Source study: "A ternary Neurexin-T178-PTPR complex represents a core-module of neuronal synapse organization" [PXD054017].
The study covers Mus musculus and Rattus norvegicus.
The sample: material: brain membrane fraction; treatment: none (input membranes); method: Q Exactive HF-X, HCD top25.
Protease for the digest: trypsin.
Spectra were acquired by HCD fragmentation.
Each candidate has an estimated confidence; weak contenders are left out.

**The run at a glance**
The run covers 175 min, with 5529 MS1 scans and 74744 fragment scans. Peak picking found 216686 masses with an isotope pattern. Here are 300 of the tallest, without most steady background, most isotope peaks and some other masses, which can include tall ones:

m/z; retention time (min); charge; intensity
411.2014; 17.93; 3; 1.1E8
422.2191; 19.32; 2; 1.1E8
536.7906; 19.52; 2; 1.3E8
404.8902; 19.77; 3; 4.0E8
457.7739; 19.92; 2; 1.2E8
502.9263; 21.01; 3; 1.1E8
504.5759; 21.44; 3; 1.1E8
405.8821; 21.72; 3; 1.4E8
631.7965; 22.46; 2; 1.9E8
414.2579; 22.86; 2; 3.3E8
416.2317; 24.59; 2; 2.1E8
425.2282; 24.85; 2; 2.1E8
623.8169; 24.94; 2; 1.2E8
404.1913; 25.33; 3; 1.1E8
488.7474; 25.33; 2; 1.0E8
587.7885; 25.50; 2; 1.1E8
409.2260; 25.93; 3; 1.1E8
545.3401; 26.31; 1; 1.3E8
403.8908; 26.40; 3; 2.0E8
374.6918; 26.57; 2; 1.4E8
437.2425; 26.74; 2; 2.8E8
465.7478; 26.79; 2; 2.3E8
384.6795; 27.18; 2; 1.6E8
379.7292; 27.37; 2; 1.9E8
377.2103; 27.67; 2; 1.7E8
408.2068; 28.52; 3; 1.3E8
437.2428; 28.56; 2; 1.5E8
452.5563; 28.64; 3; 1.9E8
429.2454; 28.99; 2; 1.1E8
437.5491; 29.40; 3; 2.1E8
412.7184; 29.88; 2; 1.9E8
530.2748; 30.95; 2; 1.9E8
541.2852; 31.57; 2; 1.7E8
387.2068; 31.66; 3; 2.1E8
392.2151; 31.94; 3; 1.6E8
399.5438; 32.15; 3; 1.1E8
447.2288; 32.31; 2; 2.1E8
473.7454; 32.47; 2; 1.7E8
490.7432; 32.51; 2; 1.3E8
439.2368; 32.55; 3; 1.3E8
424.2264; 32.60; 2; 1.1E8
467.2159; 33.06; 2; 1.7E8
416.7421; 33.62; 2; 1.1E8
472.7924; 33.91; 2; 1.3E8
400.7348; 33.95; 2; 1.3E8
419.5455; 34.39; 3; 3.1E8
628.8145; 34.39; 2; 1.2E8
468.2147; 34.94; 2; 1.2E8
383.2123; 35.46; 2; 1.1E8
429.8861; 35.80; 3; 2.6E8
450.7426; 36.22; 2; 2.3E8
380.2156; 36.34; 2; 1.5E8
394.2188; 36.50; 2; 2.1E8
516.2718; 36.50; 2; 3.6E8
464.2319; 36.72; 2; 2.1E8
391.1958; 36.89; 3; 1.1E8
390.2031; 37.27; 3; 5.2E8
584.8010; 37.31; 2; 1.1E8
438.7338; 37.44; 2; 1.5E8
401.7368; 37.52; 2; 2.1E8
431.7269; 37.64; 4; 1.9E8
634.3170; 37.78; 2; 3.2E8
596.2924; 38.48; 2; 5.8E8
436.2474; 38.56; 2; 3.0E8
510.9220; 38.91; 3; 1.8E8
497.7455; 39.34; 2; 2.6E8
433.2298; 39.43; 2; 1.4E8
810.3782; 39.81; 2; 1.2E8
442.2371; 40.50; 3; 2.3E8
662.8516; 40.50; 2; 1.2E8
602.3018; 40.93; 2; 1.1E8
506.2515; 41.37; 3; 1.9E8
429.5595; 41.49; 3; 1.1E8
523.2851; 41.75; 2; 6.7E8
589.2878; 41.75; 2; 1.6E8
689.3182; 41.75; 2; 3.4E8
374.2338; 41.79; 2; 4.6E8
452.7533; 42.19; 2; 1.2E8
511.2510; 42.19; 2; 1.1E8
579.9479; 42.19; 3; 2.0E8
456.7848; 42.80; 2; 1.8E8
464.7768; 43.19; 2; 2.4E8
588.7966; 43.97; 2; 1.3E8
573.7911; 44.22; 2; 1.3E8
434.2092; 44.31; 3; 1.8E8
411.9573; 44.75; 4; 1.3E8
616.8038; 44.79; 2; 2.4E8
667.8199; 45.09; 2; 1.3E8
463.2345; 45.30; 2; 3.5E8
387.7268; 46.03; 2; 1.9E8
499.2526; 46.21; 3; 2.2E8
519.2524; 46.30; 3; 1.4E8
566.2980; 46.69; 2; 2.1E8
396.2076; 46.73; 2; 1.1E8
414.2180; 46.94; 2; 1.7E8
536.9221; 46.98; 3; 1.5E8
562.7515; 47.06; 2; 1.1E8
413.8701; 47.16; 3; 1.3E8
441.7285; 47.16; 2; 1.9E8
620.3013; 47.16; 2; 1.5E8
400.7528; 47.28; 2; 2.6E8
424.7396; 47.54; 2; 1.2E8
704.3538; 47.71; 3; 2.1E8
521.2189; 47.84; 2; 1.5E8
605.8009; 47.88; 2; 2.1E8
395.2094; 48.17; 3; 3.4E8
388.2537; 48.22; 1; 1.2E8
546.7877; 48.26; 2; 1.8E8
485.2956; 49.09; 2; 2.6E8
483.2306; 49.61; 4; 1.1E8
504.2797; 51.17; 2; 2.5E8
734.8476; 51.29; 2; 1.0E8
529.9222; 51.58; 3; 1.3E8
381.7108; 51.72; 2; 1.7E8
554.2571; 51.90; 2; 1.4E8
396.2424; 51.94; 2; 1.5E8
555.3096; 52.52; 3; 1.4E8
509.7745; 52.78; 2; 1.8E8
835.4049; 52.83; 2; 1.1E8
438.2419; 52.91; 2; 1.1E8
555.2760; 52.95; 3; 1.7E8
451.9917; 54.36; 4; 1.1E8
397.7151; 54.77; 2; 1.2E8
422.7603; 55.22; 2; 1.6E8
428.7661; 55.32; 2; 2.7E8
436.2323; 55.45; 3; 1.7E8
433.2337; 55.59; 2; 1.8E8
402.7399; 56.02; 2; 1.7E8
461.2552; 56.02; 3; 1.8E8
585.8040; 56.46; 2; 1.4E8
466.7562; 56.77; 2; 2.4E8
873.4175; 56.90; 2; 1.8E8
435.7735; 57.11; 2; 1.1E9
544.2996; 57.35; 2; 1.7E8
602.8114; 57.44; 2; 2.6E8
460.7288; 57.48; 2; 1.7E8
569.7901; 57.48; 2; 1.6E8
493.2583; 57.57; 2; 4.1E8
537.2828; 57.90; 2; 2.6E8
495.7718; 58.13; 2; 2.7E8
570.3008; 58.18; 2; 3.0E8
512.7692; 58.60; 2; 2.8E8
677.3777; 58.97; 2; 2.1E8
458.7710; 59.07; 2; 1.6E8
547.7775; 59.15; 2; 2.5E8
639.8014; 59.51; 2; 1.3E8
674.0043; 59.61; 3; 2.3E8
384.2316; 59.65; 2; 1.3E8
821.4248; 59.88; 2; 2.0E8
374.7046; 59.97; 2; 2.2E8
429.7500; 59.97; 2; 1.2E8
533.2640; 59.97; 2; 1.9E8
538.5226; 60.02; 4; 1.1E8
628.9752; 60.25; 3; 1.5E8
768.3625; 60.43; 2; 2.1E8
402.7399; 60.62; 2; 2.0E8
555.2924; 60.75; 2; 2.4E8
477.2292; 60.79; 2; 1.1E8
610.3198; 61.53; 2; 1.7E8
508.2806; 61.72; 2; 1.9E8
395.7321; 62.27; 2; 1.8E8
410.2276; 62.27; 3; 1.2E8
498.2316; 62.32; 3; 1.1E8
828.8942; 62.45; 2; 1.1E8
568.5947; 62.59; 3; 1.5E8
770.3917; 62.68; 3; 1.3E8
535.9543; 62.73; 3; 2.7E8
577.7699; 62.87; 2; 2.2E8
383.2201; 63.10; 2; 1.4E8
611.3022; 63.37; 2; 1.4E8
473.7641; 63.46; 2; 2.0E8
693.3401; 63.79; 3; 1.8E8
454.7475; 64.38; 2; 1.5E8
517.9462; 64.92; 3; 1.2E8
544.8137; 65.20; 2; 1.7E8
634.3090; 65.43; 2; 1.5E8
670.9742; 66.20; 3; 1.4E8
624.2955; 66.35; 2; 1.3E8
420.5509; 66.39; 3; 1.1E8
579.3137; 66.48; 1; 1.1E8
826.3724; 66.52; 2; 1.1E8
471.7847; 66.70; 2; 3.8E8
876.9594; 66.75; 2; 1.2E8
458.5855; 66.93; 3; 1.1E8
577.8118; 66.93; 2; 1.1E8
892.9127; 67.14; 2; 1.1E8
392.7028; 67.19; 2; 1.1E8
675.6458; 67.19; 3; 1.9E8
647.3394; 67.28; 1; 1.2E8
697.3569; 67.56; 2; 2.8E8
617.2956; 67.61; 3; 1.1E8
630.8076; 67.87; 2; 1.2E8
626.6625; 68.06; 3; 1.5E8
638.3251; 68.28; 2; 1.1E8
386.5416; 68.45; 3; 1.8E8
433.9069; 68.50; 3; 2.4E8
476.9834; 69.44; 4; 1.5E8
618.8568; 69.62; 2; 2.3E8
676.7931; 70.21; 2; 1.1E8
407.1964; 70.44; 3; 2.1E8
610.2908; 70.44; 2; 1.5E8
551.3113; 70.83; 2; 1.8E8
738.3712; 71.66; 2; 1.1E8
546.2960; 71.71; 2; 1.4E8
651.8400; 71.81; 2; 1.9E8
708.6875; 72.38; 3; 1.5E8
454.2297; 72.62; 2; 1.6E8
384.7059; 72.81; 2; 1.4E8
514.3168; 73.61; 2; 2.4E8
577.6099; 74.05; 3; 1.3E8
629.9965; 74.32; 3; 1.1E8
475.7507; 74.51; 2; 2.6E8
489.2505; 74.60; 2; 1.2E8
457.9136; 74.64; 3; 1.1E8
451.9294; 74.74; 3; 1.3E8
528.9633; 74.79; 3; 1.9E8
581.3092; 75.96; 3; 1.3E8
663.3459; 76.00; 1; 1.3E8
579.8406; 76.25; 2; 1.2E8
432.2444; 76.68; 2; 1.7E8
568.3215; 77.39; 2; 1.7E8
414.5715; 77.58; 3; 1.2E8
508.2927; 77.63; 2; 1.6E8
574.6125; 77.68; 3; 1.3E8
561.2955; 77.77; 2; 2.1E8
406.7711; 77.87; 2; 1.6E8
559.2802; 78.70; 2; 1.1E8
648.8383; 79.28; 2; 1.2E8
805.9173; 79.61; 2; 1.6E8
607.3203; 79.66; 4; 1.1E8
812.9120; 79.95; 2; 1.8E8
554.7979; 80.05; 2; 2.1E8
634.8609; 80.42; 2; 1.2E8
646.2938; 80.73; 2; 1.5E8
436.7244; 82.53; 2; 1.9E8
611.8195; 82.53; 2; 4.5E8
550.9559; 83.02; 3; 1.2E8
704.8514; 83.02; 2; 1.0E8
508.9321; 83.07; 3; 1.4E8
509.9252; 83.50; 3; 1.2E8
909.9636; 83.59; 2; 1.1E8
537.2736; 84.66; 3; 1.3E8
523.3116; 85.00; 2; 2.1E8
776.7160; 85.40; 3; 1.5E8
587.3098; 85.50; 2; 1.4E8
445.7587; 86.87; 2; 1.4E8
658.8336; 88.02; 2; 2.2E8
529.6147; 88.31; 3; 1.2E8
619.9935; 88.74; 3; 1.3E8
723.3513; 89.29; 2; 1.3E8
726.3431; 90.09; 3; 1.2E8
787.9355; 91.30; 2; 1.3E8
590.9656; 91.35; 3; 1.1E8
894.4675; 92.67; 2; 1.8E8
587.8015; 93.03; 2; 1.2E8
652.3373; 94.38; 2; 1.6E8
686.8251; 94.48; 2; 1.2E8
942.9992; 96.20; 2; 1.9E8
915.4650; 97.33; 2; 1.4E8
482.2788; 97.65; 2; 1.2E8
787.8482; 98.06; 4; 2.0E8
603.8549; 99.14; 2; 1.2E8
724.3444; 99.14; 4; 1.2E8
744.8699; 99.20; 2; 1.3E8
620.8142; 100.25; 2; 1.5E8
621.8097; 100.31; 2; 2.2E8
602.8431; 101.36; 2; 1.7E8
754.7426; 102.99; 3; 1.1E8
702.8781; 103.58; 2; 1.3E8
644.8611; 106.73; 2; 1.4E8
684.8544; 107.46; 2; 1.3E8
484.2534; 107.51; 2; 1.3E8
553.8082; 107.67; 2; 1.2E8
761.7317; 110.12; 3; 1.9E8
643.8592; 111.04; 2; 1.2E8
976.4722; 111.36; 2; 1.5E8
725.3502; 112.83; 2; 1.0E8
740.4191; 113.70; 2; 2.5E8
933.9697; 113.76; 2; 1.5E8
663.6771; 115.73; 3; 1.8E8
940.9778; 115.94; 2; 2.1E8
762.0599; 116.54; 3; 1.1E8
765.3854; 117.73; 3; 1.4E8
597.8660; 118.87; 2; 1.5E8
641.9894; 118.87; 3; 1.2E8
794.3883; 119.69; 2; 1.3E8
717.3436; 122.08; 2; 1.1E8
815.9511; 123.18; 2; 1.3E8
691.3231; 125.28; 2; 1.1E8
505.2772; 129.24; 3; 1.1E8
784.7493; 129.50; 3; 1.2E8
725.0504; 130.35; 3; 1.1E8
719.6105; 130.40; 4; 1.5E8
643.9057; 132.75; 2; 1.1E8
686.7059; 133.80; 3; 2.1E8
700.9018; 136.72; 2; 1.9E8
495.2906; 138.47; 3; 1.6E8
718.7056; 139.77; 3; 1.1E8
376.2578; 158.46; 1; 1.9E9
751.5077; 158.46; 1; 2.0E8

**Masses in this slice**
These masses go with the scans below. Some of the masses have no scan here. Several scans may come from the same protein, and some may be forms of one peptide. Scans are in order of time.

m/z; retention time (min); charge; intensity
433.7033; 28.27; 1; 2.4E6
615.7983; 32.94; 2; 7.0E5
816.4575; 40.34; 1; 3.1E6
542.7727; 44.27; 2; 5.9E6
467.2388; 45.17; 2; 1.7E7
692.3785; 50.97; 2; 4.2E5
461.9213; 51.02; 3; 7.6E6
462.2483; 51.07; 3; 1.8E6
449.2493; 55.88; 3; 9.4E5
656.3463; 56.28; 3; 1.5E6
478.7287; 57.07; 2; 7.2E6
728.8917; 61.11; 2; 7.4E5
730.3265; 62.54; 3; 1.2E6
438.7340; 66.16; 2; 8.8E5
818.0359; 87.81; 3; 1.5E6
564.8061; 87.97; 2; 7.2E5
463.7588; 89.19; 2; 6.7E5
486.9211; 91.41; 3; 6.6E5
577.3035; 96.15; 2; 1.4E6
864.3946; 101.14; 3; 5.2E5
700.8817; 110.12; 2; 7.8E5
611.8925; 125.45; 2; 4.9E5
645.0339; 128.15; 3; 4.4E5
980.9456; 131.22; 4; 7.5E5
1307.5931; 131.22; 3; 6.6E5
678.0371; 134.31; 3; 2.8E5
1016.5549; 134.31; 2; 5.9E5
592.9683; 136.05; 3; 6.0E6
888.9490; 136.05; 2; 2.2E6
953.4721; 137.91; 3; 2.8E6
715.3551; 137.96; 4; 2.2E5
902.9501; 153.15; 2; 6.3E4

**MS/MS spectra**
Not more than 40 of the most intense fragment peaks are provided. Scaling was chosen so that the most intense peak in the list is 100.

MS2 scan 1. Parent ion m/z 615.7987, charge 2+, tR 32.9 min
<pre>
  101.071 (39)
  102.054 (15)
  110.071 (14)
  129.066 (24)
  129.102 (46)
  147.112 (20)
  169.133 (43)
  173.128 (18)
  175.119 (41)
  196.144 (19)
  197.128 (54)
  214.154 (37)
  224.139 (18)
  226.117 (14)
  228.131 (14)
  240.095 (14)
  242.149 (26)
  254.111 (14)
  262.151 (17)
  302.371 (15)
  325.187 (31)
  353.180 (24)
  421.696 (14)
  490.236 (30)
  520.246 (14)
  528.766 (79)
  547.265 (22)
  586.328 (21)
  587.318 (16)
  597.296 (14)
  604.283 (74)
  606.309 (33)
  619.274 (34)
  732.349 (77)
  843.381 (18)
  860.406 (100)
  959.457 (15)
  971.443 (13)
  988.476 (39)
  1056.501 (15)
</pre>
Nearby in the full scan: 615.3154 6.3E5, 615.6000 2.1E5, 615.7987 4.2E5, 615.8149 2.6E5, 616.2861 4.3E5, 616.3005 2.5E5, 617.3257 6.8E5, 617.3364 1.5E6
Annotation:
ion	m/z
immonium Q	101.071
int PV-CO	169.133
y1	175.119
int PV	197.128
int VQ	228.131
b3-H2O	254.111
y2	262.151
int PVQ	325.187
b4-H2O	353.180
y8-H2O++	421.696
y10-NH3++	520.246
y10++	528.766
y5	547.265
y6	604.283
y7	732.349
y8-NH3	843.381
y8	860.406
y9	959.457
Match: SSPVQQGPGMSR
Assignment confidence: 99%

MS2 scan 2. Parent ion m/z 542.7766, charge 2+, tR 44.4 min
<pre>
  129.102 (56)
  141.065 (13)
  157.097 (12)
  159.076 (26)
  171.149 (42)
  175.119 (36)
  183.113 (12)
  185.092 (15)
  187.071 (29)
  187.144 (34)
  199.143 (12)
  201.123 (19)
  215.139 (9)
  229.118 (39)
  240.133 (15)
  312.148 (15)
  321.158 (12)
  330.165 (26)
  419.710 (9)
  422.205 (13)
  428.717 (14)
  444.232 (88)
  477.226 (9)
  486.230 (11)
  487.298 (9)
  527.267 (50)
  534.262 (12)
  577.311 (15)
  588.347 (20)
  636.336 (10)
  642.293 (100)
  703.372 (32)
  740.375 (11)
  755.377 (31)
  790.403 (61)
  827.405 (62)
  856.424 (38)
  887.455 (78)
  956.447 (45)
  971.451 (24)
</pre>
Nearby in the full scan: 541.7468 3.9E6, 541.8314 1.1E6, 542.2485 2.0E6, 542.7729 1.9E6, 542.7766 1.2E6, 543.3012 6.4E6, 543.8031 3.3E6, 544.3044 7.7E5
Annotation:
ion	m/z
y1	175.119
b2-H2O	240.133
p-NH3++	534.262
y5	577.311
y6	740.375
y7	827.405
y8	956.447
Match: KESYSALMR
Assignment confidence: 98%

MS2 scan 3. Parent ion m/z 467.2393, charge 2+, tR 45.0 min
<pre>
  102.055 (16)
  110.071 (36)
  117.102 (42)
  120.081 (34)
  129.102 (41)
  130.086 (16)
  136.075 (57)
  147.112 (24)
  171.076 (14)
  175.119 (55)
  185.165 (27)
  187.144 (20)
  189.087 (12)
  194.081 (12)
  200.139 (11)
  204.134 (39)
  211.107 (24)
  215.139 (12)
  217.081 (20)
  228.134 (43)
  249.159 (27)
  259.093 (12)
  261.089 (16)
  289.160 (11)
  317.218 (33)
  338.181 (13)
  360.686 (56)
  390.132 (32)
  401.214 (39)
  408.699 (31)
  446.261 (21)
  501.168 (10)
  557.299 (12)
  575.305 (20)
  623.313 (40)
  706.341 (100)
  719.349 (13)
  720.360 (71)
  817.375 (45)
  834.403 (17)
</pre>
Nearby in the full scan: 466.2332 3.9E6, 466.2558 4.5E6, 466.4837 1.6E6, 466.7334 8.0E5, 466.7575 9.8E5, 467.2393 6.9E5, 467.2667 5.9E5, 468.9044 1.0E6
Annotation:
ion	m/z
immonium E	102.055
y1-H2O	129.102
y1-NH3	130.086
y1	147.112
a2	200.139
y2	204.134
b2-NH3	211.107
b2	228.134
y3	317.218
int MEE	390.132
y7-H2O++	408.699
y4	446.261
y5	575.305
y6	706.341
y7-NH3	817.375
y7	834.403
Match: VQMEELGK
Assignment confidence: 99%

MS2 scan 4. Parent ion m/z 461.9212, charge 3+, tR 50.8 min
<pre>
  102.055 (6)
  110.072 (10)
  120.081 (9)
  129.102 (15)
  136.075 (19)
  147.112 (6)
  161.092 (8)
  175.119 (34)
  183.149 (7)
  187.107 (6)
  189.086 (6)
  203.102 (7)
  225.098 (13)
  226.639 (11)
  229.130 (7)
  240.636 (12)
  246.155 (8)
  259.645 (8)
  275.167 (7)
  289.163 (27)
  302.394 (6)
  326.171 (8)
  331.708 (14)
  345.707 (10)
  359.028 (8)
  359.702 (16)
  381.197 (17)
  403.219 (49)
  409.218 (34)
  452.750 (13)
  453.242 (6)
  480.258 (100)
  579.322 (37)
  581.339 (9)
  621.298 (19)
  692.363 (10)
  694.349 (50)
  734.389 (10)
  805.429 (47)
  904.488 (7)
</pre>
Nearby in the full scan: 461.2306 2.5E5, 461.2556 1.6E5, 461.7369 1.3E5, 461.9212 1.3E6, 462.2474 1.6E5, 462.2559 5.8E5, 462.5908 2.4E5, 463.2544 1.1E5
Annotation:
ion	m/z
immonium H	110.072
immonium Y	136.075
y1	175.119
b2	225.098
y2-NH3	229.130
b4++	240.636
y2	246.155
b5++	289.163
int PLD	326.171
b6++	345.707
b3	381.197
b7++	403.219
y3	409.218
b8++	452.750
y5	579.322
y6	694.349
b7	805.429
b8	904.488
Match: SHRVPLDVAYAR
Assignment confidence: 99%

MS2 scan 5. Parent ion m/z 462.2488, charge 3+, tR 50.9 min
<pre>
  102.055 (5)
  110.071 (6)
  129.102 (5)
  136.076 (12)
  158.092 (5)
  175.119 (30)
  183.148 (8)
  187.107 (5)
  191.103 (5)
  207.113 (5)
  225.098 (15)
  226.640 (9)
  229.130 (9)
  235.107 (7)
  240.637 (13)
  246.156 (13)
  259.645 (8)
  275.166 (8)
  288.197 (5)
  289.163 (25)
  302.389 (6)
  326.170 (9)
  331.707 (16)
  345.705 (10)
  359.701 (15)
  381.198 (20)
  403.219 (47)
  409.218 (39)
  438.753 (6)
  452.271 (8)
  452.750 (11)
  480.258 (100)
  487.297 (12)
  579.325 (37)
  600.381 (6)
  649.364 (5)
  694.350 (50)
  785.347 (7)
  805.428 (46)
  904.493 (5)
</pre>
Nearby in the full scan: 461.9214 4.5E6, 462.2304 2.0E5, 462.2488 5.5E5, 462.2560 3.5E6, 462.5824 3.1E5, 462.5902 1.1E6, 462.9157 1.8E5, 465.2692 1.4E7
Annotation:
ion	m/z
immonium H	110.071
immonium Y	136.076
y1-NH3	158.092
y1	175.119
b3++	191.103
int AY-CO	207.113
b2	225.098
y2-NH3	229.130
int AY	235.107
b4++	240.637
y2	246.156
b5++	289.163
int PLD	326.170
b6++	345.705
b3	381.198
b7++	403.219
y3	409.218
b8++	452.750
y5	579.325
y6	694.350
b7	805.428
b8	904.493
Match: SHRVPLDVAYAR isolated at M+1
Assignment confidence: 90%

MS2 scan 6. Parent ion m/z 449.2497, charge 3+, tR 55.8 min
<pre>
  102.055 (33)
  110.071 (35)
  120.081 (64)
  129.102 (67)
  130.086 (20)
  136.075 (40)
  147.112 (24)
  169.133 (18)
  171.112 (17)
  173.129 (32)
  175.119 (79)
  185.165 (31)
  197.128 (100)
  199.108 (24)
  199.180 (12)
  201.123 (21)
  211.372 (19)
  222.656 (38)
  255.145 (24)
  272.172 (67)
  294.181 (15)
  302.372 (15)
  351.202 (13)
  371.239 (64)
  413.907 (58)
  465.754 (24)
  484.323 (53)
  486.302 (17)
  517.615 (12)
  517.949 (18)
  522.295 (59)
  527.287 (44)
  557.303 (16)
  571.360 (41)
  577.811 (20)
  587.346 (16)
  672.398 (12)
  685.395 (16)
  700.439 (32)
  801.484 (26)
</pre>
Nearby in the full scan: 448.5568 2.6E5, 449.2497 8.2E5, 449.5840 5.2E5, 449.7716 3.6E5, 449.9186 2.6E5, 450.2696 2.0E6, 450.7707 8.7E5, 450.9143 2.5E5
Annotation:
ion	m/z
immonium E	102.055
y1	175.119
y2-NH3	255.145
y2	272.172
y3	371.239
y8++	465.754
y4	484.323
y9++	522.295
b5-H2O	527.287
y5	571.360
b11-NH3++	577.811
y6	672.398
Match: SSKLEETSLVPR
Assignment confidence: 99%

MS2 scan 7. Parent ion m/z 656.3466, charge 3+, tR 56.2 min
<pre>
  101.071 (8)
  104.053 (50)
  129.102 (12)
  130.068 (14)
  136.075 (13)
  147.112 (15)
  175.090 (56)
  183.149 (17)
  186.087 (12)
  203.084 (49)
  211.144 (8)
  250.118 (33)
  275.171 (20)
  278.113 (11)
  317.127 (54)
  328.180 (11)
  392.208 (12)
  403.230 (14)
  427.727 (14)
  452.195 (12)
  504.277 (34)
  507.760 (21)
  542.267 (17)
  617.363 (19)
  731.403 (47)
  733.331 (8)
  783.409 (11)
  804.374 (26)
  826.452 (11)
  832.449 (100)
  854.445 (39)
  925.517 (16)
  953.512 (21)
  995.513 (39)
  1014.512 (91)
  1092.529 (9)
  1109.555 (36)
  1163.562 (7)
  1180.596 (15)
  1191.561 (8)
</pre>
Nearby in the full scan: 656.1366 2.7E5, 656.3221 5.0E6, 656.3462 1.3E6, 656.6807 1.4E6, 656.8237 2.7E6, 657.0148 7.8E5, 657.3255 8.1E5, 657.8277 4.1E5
Annotation:
ion	m/z
immonium Q	101.071
b5++	328.180
b6++	392.208
b7++	427.727
y9++	507.760
b4	542.267
b6	783.409
y7	804.374
a7	826.452
b7	854.445
a8	925.517
b8	953.512
y9	1014.512
Match: RQEQIQAVPIANC[Propionamide]QAAR
Assignment confidence: 35%

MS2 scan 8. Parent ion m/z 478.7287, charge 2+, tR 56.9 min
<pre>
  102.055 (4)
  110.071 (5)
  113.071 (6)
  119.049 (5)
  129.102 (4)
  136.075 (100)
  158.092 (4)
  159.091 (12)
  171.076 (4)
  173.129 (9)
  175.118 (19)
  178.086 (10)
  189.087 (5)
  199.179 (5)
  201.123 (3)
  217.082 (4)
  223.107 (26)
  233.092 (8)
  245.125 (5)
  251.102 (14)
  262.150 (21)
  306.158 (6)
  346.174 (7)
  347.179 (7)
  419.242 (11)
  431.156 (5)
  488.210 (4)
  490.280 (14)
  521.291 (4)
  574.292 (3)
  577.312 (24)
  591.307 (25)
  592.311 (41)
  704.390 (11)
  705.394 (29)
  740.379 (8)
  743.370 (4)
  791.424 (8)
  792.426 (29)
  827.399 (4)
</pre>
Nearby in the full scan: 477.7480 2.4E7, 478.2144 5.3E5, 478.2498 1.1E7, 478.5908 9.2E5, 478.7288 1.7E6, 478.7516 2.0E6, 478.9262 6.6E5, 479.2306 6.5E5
Relative to scan 2, this peptide measures about 128.10 Da lighter. The peaks in common include that scan's y1, y5, y6 and y7.
Annotation:
ion	m/z
a1	102.055
immonium Y	136.075
y1-NH3	158.092
y1	175.118
a2	189.087
b2	217.082
y2	306.158
y3	419.242
y4	490.280
y5	577.312
y6	740.379
y7	827.399
Match: ESYSALMR
Assignment confidence: 99%

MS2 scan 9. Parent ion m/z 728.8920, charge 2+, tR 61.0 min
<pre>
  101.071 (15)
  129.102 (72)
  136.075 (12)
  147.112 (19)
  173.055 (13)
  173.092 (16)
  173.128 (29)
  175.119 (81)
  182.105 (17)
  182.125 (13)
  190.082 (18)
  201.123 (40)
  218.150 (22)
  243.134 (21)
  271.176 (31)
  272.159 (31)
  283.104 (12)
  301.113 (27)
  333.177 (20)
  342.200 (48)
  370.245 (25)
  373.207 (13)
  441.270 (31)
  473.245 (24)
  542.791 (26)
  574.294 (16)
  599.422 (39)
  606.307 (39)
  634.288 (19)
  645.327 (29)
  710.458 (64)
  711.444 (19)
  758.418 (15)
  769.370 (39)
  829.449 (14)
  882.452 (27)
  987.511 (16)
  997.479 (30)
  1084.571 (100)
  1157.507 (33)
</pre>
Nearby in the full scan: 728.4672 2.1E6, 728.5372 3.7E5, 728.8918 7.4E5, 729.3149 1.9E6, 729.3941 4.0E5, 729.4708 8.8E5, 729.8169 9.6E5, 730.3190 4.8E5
Annotation:
ion	m/z
a2	173.128
y1	175.119
b2	201.123
b3	272.159
b4	373.207
y4	473.245
y11++	542.791
y5	574.294
y6	645.327
y7	758.418
y8	829.449
y10	987.511
y11	1084.571
Match: SLATPGTALATPSNR
Assignment confidence: 99%

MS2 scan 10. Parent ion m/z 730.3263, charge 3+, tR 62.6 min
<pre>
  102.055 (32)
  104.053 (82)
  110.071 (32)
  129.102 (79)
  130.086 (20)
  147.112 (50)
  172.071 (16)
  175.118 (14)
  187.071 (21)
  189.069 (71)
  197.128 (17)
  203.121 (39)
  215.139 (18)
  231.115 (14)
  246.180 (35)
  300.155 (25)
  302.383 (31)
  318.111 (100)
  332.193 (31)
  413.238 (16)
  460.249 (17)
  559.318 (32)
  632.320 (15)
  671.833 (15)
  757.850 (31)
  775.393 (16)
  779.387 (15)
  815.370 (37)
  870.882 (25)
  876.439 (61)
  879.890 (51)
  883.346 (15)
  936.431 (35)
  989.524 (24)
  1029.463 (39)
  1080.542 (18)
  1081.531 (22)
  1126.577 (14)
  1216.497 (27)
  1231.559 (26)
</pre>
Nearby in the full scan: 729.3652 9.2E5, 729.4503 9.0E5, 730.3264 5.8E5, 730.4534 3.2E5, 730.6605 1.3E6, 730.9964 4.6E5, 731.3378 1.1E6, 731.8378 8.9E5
Annotation:
ion	m/z
immonium E	102.055
immonium M	104.053
immonium H	110.071
y1-H2O	129.102
y1-NH3	130.086
y1	147.112
int GE	187.071
b2	189.069
int IT-H2O	197.128
int IT	215.139
int GEI	300.155
b3	318.111
y3	332.193
y4	460.249
y5	559.318
y12++	671.833
y14++	757.850
y7	775.393
y15++	815.370
y16-H2O++	870.882
y8	876.439
y16++	879.890
y17++	936.431
y9	989.524
y19++	1029.463
y10	1126.577
Match: MGEIEDGDTDHITTDVQGQK
Assignment confidence: 99%

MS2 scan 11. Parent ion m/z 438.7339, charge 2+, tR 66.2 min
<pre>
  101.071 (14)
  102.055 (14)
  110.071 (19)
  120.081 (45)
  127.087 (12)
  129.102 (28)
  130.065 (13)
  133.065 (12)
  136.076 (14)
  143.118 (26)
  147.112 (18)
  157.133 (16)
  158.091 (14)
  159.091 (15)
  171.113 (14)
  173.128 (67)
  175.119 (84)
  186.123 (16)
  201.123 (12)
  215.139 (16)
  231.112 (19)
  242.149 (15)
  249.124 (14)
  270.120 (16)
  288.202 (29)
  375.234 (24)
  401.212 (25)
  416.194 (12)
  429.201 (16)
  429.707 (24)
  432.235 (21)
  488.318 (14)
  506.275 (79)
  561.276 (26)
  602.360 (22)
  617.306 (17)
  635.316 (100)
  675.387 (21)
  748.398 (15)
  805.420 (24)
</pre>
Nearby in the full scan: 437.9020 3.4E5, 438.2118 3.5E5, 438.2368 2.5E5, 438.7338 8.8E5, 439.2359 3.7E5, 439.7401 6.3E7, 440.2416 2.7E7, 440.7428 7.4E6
Annotation:
ion	m/z
a2	101.071
immonium E	102.055
int GL-CO	143.118
y1-NH3	158.091
int GL	171.113
int SL-CO	173.128
y1	175.119
int SL	201.123
b3	242.149
y2	288.202
y3	375.234
y4	506.275
y5-H2O	617.306
y5	635.316
y6	748.398
y7	805.420
Match: AGLEMSLR
Assignment confidence: 99%

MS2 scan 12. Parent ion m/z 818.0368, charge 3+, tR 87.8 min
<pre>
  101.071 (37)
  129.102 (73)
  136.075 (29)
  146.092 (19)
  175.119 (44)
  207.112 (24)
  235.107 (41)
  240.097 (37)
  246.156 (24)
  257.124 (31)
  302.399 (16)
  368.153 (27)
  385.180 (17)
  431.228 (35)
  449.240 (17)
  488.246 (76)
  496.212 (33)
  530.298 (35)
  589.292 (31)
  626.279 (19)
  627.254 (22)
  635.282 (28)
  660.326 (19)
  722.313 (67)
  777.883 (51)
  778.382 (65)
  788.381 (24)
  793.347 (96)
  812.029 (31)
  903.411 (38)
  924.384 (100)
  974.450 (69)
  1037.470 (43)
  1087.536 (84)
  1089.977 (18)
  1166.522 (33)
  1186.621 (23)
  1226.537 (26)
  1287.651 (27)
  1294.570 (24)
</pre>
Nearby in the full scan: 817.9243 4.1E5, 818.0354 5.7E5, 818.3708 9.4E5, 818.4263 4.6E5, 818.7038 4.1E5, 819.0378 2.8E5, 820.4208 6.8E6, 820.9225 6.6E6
Annotation:
ion	m/z
a1	101.071
y1	175.119
b2-NH3	240.097
y2	246.156
b2	257.124
b3-NH3	368.153
b3	385.180
b4-NH3	496.212
b5-H2O	626.279
b5-NH3	627.254
y5	635.282
y6	722.313
y7	793.347
p-H2O+++	812.029
y8	924.384
y9	1037.470
y18-NH3++	1089.977
y10	1166.522
p++	1226.537
y11	1294.570
Match: QQQQMEQEKQELMASMEEAR
Assignment confidence: 99%

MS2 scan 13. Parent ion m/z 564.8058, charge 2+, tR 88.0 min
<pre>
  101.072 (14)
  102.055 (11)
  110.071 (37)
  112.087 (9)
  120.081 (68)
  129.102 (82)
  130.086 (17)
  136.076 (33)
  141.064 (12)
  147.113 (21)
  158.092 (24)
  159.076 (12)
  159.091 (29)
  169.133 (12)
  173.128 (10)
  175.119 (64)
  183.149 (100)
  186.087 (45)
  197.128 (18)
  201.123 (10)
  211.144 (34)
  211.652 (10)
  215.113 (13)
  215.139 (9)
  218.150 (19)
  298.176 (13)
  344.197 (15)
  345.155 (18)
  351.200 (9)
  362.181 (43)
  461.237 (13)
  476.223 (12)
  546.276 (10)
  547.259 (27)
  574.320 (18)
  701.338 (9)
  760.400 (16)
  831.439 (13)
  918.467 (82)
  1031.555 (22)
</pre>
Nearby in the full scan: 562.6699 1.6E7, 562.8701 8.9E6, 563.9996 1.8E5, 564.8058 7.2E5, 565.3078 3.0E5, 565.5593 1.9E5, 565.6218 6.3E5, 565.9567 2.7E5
Annotation:
ion	m/z
immonium Q	101.072
y1-H2O	129.102
y1-NH3	130.086
int SA-H2O	141.064
y1	147.113
int SA	159.076
immonium W	159.091
a2	183.149
y2-NH3	201.123
b2	211.144
y2	218.150
b3	298.176
int SAW	345.155
b4-H2O	351.200
y4	461.237
y5	574.320
y6	760.400
y7	831.439
y8	918.467
y9	1031.555
Match: PLSAWLQDAK
Assignment confidence: 99%

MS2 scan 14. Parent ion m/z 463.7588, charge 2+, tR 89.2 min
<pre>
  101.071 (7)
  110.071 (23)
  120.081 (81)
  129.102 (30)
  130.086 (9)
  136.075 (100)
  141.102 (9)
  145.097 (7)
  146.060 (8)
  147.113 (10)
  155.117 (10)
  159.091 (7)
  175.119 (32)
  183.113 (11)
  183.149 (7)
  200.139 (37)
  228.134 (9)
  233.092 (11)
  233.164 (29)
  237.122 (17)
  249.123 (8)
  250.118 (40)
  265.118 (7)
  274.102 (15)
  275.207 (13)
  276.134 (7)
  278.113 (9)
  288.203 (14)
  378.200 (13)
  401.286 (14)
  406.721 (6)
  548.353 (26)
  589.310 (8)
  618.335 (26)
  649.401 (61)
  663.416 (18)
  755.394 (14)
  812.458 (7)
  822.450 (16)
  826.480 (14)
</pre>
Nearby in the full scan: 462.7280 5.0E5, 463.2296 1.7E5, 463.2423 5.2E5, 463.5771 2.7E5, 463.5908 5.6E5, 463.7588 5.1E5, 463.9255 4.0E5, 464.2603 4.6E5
Annotation:
ion	m/z
immonium F	120.081
immonium Y	136.075
y1	175.119
int YT-CO	237.122
int TF	249.123
a2	250.118
int YT	265.118
b2	278.113
y2	288.203
y3	401.286
y4	548.353
y5	649.401
y6	812.458
Match: NYTFLLR
Assignment confidence: 99%

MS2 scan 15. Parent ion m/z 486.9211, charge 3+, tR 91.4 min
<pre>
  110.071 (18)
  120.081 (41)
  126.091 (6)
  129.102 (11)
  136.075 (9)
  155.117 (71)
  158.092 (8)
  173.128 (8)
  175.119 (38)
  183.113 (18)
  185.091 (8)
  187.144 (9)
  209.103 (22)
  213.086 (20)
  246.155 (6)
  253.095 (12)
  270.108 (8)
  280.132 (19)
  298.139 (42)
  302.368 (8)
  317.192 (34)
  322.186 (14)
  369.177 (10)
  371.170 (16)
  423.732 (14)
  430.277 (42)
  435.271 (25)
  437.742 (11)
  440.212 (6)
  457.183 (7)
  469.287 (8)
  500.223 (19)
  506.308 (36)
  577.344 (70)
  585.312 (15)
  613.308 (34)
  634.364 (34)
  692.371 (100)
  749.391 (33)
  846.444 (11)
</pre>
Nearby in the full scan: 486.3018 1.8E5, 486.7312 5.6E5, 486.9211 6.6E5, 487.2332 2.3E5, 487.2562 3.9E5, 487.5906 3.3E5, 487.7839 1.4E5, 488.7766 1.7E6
Annotation:
ion	m/z
immonium H	110.071
immonium F	120.081
immonium Y	136.075
y1-NH3	158.092
y1	175.119
int PD-CO	185.091
b2	209.103
int PD	213.086
y2	246.155
int PDG	270.108
y3	317.192
y4	430.277
b5	500.223
y5	577.344
a6	585.312
b6	613.308
y6	634.364
y7	749.391
y8	846.444
Match: AHAYGLPDGFLAAR
Assignment confidence: 99%

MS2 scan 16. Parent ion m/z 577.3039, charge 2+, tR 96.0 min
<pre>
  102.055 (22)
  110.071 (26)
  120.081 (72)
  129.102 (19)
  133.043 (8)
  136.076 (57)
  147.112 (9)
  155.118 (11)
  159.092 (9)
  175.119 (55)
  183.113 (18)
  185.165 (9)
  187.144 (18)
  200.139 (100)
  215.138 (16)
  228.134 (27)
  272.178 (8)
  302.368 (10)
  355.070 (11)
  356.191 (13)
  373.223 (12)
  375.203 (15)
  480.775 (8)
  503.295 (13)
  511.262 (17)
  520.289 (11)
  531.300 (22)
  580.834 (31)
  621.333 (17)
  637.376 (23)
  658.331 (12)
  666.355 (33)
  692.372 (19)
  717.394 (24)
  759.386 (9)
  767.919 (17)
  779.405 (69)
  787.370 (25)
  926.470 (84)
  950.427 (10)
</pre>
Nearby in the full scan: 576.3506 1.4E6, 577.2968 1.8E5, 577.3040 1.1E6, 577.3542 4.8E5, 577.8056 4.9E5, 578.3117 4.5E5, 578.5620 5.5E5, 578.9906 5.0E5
Annotation:
ion	m/z
immonium F	120.081
y1	175.119
a2	200.139
b2	228.134
y3-NH3	356.191
y3	373.223
b3	375.203
y4	520.289
y5	621.333
y6	692.372
y7	779.405
y8	926.470
Match: NLFSATFPTR
Assignment confidence: 99%

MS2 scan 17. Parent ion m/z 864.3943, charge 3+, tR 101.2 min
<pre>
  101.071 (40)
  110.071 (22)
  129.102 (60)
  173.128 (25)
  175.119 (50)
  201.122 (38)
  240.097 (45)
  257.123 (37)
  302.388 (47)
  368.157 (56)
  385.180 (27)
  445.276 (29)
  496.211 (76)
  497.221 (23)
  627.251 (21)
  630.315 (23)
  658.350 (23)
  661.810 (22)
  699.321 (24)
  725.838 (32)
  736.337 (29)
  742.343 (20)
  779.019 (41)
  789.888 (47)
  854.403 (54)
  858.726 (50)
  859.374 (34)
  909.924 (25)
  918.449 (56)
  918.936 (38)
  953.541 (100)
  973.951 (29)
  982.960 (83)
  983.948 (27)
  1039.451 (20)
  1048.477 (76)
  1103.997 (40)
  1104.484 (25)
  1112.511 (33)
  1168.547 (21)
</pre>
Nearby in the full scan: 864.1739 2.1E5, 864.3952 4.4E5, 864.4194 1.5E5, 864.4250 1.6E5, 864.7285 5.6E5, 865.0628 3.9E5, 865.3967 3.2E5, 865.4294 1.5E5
Annotation:
ion	m/z
immonium Q	101.071
y1	175.119
b2	240.097
int QQ	257.123
b3	368.157
int QQQ	385.180
b4	496.211
b4 13C	497.221
b5	627.251
y11++	661.810
y12++	725.838
y13++	789.888
y14++	854.403
p-NH3+++	858.726
y15-NH3++	909.924
y15++	918.449
y15++ 13C	918.936
y16-H2O++	973.951
y16++	982.960
y17++	1048.477
y18-NH3++	1103.997
y18-NH3++ 13C	1104.484
y18++	1112.511
Match: [Gln->pyro-Glu]-QQQQMEQEKQELMASMEEARR
Assignment confidence: 99%

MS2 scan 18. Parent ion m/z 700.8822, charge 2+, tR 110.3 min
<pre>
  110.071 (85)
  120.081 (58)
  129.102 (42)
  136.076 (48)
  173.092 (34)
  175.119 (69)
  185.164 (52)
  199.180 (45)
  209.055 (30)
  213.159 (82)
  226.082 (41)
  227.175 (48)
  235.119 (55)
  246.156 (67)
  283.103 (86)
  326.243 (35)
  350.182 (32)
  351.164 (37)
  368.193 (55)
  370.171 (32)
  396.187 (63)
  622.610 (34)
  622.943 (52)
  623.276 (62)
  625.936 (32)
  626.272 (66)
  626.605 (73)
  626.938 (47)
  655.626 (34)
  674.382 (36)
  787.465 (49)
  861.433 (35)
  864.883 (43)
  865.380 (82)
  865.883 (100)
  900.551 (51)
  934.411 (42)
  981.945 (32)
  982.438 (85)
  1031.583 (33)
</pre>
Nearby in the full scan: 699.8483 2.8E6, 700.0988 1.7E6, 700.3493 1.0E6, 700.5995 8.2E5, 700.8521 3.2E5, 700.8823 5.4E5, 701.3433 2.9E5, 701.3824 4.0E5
Annotation:
ion	m/z
y1	175.119
y2	246.156
b4	370.171
y6	674.382
y7	787.465
y8	900.551
y9	1031.583
Match: PSGQMLLLLSDAR
Assignment confidence: 99%

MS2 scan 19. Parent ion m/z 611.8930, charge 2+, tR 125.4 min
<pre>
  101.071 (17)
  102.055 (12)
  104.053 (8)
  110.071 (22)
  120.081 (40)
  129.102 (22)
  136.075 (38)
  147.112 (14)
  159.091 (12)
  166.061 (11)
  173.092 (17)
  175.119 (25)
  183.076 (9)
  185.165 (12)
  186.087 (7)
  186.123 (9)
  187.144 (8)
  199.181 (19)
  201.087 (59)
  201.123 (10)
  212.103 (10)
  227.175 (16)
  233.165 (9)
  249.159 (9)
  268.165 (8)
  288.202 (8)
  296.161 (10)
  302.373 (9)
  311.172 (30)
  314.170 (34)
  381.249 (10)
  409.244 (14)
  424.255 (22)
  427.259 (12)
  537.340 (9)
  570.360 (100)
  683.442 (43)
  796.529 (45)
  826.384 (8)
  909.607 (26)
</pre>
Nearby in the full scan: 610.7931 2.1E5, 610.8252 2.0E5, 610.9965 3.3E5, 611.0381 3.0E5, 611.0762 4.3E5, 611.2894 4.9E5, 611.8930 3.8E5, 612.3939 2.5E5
Annotation:
ion	m/z
a1	102.055
y1-H2O	129.102
y1	147.112
a2	173.092
b2-H2O	183.076
int LL-CO	199.181
b2	201.087
int PN	212.103
int LL	227.175
b3-H2O	296.161
int PNV	311.172
b3	314.170
b4-H2O	409.244
int IPNV	424.255
b4	427.259
y5	570.360
y6	683.442
y7	796.529
y8	909.607
Match: EALLLIPNVLK
Assignment confidence: 99%

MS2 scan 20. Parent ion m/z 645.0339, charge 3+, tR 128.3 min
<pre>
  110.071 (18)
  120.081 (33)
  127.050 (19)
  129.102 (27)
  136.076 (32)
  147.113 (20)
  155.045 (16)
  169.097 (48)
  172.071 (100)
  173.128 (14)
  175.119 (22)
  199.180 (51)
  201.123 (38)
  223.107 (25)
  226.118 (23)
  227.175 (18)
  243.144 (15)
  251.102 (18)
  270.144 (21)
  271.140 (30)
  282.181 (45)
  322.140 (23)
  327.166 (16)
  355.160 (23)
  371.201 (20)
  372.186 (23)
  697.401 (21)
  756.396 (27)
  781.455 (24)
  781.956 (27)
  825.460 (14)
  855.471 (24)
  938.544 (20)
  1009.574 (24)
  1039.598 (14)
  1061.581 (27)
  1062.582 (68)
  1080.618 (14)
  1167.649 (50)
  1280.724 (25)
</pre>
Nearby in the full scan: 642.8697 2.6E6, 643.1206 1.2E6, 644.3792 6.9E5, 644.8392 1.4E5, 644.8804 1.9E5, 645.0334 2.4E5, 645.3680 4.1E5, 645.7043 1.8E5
Annotation:
ion	m/z
immonium H	110.071
y1-H2O	129.102
y1	147.113
b2-NH3	155.045
int PA	169.097
b2	172.071
int VT-CO	173.128
int II-CO	199.180
int VT	201.123
int II	227.175
a3	243.144
int TPA	270.144
b3	271.140
int PAI	282.181
b4-NH3	355.160
y3	371.201
b4	372.186
y6	697.401
y15++	781.455
y15++ 13C	781.956
y7	825.460
y8	938.544
y9	1009.574
y10-H2O	1062.582
y10	1080.618
y11	1167.649
y12	1280.724
Match: GNVTPAIISAALQQVVHSK
Assignment confidence: 99%
Looks chimeric with: SYALVSLSFFR (2+), giving y1 175.119, b2 251.102, b3 322.140, y6 756.396, y7 855.471, y9 1039.598

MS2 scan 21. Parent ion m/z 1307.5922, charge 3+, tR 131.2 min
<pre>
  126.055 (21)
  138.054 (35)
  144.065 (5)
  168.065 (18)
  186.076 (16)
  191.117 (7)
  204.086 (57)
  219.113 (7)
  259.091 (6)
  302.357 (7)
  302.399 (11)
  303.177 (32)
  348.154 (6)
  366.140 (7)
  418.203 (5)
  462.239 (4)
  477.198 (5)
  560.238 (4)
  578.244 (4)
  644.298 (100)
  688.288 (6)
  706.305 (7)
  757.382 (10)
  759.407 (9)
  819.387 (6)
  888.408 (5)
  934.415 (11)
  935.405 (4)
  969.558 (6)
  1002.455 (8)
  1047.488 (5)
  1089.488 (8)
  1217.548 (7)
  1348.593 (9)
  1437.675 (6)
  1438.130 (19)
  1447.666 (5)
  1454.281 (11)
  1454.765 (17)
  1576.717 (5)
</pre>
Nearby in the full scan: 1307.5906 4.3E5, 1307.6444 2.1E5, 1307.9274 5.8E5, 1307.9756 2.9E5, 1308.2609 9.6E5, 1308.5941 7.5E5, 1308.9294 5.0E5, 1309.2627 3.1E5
Annotation:
ion	m/z
a2	191.117
b2	219.113
int EE	259.091
y2	303.177
b3	348.154
y3	418.203
b4	477.198
b5-H2O	560.238
b5	578.244
y5	644.298
b6-H2O	688.288
b6	706.305
y6	757.382
b7	819.387
y7	888.408
b8	934.415
b8 13C	935.405
y8	1002.455
b9	1047.488
y9	1089.488
y10	1217.548
y11	1348.593
y12	1447.666
y13	1576.717
Match: AFEETQIDIPGGGSHGGSSMSLWEVMQSNMIPEDQR
Assignment confidence: 99%

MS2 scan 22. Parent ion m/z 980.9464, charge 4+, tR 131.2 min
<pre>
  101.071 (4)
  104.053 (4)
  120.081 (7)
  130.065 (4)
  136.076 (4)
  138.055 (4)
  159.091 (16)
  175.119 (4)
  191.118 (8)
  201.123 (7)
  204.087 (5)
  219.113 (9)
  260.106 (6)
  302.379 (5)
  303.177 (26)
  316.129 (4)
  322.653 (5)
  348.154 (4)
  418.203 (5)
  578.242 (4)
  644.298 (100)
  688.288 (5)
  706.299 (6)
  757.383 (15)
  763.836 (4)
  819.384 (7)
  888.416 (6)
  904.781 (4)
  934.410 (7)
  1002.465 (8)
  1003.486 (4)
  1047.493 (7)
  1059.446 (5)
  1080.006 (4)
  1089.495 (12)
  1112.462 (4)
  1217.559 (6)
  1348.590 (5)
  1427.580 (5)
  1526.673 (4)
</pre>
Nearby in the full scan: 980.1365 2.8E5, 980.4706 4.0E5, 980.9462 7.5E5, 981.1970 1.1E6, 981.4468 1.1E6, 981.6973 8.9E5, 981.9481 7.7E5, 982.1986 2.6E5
The same neutral mass as scan 21, in a different charge state and at about the same time. Recurring here: that scan's y3, y5, y6, y7, y8, y9, y10 and y11.
Annotation:
ion	m/z
immonium Q	101.071
immonium M	104.053
immonium F	120.081
immonium W	159.091
y1	175.119
a2	191.118
int SL	201.123
b2	219.113
int MQ	260.106
y2	303.177
int WE	316.129
y5++	322.653
b3	348.154
y3	418.203
b5	578.242
y5	644.298
b6-H2O	688.288
b6	706.299
y6	757.383
b7	819.384
y7	888.416
b8	934.410
y8	1002.465
b9	1047.493
y9	1089.495
y10	1217.559
y11	1348.590
Match: AFEETQIDIPGGGSHGGSSMSLWEVMQSNMIPEDQR
Assignment confidence: 99%

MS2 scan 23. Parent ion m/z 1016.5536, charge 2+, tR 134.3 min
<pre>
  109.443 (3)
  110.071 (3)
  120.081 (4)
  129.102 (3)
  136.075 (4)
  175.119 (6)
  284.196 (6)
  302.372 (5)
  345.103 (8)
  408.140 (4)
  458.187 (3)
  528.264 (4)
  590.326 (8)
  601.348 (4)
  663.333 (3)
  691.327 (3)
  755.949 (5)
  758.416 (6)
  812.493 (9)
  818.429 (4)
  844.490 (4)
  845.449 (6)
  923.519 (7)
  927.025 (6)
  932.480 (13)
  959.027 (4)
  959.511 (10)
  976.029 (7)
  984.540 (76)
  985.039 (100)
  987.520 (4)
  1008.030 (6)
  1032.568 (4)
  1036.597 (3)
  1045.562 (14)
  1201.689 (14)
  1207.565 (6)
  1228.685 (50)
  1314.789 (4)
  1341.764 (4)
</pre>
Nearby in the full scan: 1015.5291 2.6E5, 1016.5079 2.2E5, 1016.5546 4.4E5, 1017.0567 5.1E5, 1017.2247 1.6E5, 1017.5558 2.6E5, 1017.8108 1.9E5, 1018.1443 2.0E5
Annotation:
ion	m/z
immonium Y	136.075
y1	175.119
b3	284.196
int YDE	408.140
y5	590.326
a6	663.333
b6	691.327
y7	818.429
p-NH3++	1008.030
y9	1032.568
y11	1228.685
y12	1341.764
Match: GLLYDEIPVTLIDSVQTR
Assignment confidence: 90%

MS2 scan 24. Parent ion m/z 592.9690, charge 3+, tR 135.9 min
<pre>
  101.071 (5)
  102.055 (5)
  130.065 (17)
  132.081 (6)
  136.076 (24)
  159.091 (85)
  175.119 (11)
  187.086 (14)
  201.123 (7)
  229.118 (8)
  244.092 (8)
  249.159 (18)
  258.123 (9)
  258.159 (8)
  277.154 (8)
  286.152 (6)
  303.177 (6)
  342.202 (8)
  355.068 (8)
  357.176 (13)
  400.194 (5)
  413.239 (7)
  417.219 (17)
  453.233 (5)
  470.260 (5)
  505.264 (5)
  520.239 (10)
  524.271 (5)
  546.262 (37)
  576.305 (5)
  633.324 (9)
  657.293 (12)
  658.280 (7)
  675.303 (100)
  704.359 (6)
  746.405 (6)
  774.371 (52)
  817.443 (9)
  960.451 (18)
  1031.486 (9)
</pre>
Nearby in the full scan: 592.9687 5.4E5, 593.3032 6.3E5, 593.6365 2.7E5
Annotation:
ion	m/z
immonium Q	101.071
immonium E	102.055
immonium Y	136.076
immonium W	159.091
y1	175.119
int DL-CO	201.123
int DL	229.118
int QD	244.092
a2	249.159
int AW	258.123
b2	277.154
y2-NH3	286.152
y2	303.177
int DLL	342.202
int LQD	357.176
y3-NH3	400.194
int DLLA	413.239
y3	417.219
int LQDL	470.260
b4	520.239
y4	546.262
b5	633.324
y5-H2O	657.293
y5-NH3	658.280
y5	675.303
b6	746.405
y6	774.371
b7	817.443
y7	960.451
y8	1031.486
Match: YLQDLLAWVEENQR
Assignment confidence: 99%

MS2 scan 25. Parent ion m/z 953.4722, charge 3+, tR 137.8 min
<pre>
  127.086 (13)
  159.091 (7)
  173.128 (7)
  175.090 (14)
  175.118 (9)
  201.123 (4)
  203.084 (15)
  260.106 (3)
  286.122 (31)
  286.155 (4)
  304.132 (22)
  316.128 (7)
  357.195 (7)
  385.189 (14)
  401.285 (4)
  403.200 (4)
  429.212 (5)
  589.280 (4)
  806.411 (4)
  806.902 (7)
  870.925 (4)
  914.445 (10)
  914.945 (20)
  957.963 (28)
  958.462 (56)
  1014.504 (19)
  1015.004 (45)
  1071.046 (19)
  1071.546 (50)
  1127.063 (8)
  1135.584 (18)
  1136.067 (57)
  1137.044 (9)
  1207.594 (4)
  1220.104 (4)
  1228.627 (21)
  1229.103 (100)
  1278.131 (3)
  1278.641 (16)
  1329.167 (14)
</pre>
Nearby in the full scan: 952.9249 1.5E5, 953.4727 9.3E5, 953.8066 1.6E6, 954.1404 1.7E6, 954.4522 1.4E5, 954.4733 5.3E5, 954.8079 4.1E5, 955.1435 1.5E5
Annotation:
ion	m/z
immonium W	159.091
a2	175.090
y1	175.118
b2	203.084
b3-H2O	286.122
b3	304.132
b4-H2O	385.189
y3	401.285
b4	403.200
int WEL	429.212
b5	589.280
y12++	806.411
y12++ 13C	806.902
y13++	870.925
y14++	914.445
y14++ 13C	914.945
y15++	957.963
y15++ 13C	958.462
y16++	1014.504
y16++ 13C	1015.004
y17++	1071.046
y18-NH3++	1127.063
y19-NH3++	1220.104
y20++	1278.131
Match: AMTVWELISSEYFTEEQRQELLR
Assignment confidence: 99%

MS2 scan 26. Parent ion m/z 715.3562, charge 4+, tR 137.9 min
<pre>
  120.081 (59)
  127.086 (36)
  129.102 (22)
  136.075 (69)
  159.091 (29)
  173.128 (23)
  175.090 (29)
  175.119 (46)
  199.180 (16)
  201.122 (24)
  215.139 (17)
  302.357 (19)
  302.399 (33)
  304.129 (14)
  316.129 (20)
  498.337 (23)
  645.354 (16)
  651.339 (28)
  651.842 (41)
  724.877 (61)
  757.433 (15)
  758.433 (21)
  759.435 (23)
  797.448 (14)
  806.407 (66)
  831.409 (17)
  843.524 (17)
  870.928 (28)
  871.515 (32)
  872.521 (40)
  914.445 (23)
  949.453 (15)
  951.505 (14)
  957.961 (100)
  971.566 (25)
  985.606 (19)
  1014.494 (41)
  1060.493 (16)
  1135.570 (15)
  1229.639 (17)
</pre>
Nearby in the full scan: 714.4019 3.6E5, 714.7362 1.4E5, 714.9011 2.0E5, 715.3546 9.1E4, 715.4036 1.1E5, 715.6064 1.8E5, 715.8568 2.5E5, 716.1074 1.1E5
Same neutral mass as scan 25, in a different charge state and at about the same time. The peaks in common include scan 25's b3, y1, y12++, y13++, y14++, y15++ and y16++.
Annotation:
ion	m/z
immonium F	120.081
immonium Y	136.075
immonium W	159.091
int TV-CO	173.128
a2	175.090
y1	175.119
int TV	201.122
b3	304.129
int WE	316.129
y10++	651.339
y10++ 13C	651.842
y11++	724.877
y6-NH3	797.448
y12++	806.407
b7	831.409
y13++	870.928
y14++	914.445
y15-NH3++	949.453
y15++	957.961
y16++	1014.494
y18++	1135.570
Match: AMTVWELISSEYFTEEQRQELLR
Assignment confidence: 90%

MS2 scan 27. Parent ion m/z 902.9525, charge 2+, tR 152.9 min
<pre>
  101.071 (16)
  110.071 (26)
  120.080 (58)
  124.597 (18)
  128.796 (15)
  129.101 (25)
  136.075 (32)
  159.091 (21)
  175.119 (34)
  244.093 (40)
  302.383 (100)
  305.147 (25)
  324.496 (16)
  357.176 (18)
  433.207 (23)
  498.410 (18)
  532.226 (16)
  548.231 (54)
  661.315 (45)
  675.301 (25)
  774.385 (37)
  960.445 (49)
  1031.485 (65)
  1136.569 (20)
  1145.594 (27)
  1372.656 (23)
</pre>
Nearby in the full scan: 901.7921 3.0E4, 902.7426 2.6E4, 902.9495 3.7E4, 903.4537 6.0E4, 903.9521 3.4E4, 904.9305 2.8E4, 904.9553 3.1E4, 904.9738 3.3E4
Compared with scan 24, this peptide measures about 28.01 Da heavier. Shared peaks include that scan's y1, y5 and y7. Moved by the same mass: scan 24's b4 to 548.231, b5 to 661.315.
Annotation:
ion	m/z
immonium Q	101.071
immonium Y	136.075
immonium W	159.091
y1	175.119
int QD	244.093
b2	305.147
int LQD	357.176
b3	433.207
b4	548.231
b5	661.315
y5	675.301
b6	774.385
y7	960.445
y11	1372.656
Match: [Formyl]-YLQDLLAWVEENQR
Assignment confidence: 90%

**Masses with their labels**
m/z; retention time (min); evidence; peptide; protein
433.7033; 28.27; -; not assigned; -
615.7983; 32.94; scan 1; SSPVQQGPGMSR; Frmpd3
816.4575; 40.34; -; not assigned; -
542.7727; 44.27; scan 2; KESYSALMR; Plec
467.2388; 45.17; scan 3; VQMEELGK; Plec
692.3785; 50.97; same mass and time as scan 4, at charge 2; SHRVPLDVAYAR; Plec
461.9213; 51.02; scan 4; SHRVPLDVAYAR; Plec
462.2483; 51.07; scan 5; SHRVPLDVAYAR isolated at M+1; Plec
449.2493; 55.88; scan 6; SSKLEETSLVPR; Frmpd3
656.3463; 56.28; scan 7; RQEQIQAVPIANC[Propionamide]QAAR (only a guess); Plec, if the peptide is right
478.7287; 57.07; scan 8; ESYSALMR; Plec
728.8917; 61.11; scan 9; SLATPGTALATPSNR; Frmpd3
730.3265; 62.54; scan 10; MGEIEDGDTDHITTDVQGQK; Inpp4b
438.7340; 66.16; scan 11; AGLEMSLR; Frmpd3
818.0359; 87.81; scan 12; QQQQMEQEKQELMASMEEAR; Plec
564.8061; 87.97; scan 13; PLSAWLQDAK; Plec
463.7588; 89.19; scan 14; NYTFLLR; Frmpd3
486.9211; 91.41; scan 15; AHAYGLPDGFLAAR; Frmpd3
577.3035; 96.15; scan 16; NLFSATFPTR; Frmpd3
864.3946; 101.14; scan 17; [Gln->pyro-Glu]-QQQQMEQEKQELMASMEEARR; Plec
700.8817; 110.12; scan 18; PSGQMLLLLSDAR; Plec
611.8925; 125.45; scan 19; EALLLIPNVLK; Frmpd3
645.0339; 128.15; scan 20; GNVTPAIISAALQQVVHSK; Frmpd3
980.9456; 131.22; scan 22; AFEETQIDIPGGGSHGGSSMSLWEVMQSNMIPEDQR; Plec
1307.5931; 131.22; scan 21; AFEETQIDIPGGGSHGGSSMSLWEVMQSNMIPEDQR; Plec
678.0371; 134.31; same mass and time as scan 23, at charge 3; GLLYDEIPVTLIDSVQTR; Frmpd3
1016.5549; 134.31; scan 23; GLLYDEIPVTLIDSVQTR; Frmpd3
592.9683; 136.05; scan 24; YLQDLLAWVEENQR; Plec
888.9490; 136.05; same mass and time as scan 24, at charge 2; YLQDLLAWVEENQR; Plec
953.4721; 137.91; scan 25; AMTVWELISSEYFTEEQRQELLR; Plec
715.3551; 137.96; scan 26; AMTVWELISSEYFTEEQRQELLR; Plec
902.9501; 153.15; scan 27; [Formyl]-YLQDLLAWVEENQR; Plec

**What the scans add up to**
- Scans 1, 6, 9, 11, 14, 15, 16, 19, 20 and 23: 10 peptides of Frmpd3 (Frmpd3, A0A3G0YW97). These scans cover residues 143-153, 702-719, 911-918, 952-985, 1125-1136, 1228-1237, 1292-1303, 1589-1602 and 1706-1712 of its 1777 residues.
- Scans 2, 3, 4, 5, 8, 12, 13, 17, 18, 21, 22, 24, 25, 26 and 27: 11 peptides of Plectin (Plec, Q9QXS1). These scans cover residues 669-682, 800-808, 1363-1372, 2380-2387, 2682-2702, 3293-3304, 3394-3416, 3710-3745 and 4013-4025 of its 4691 residues. Scan 7 may belong here too.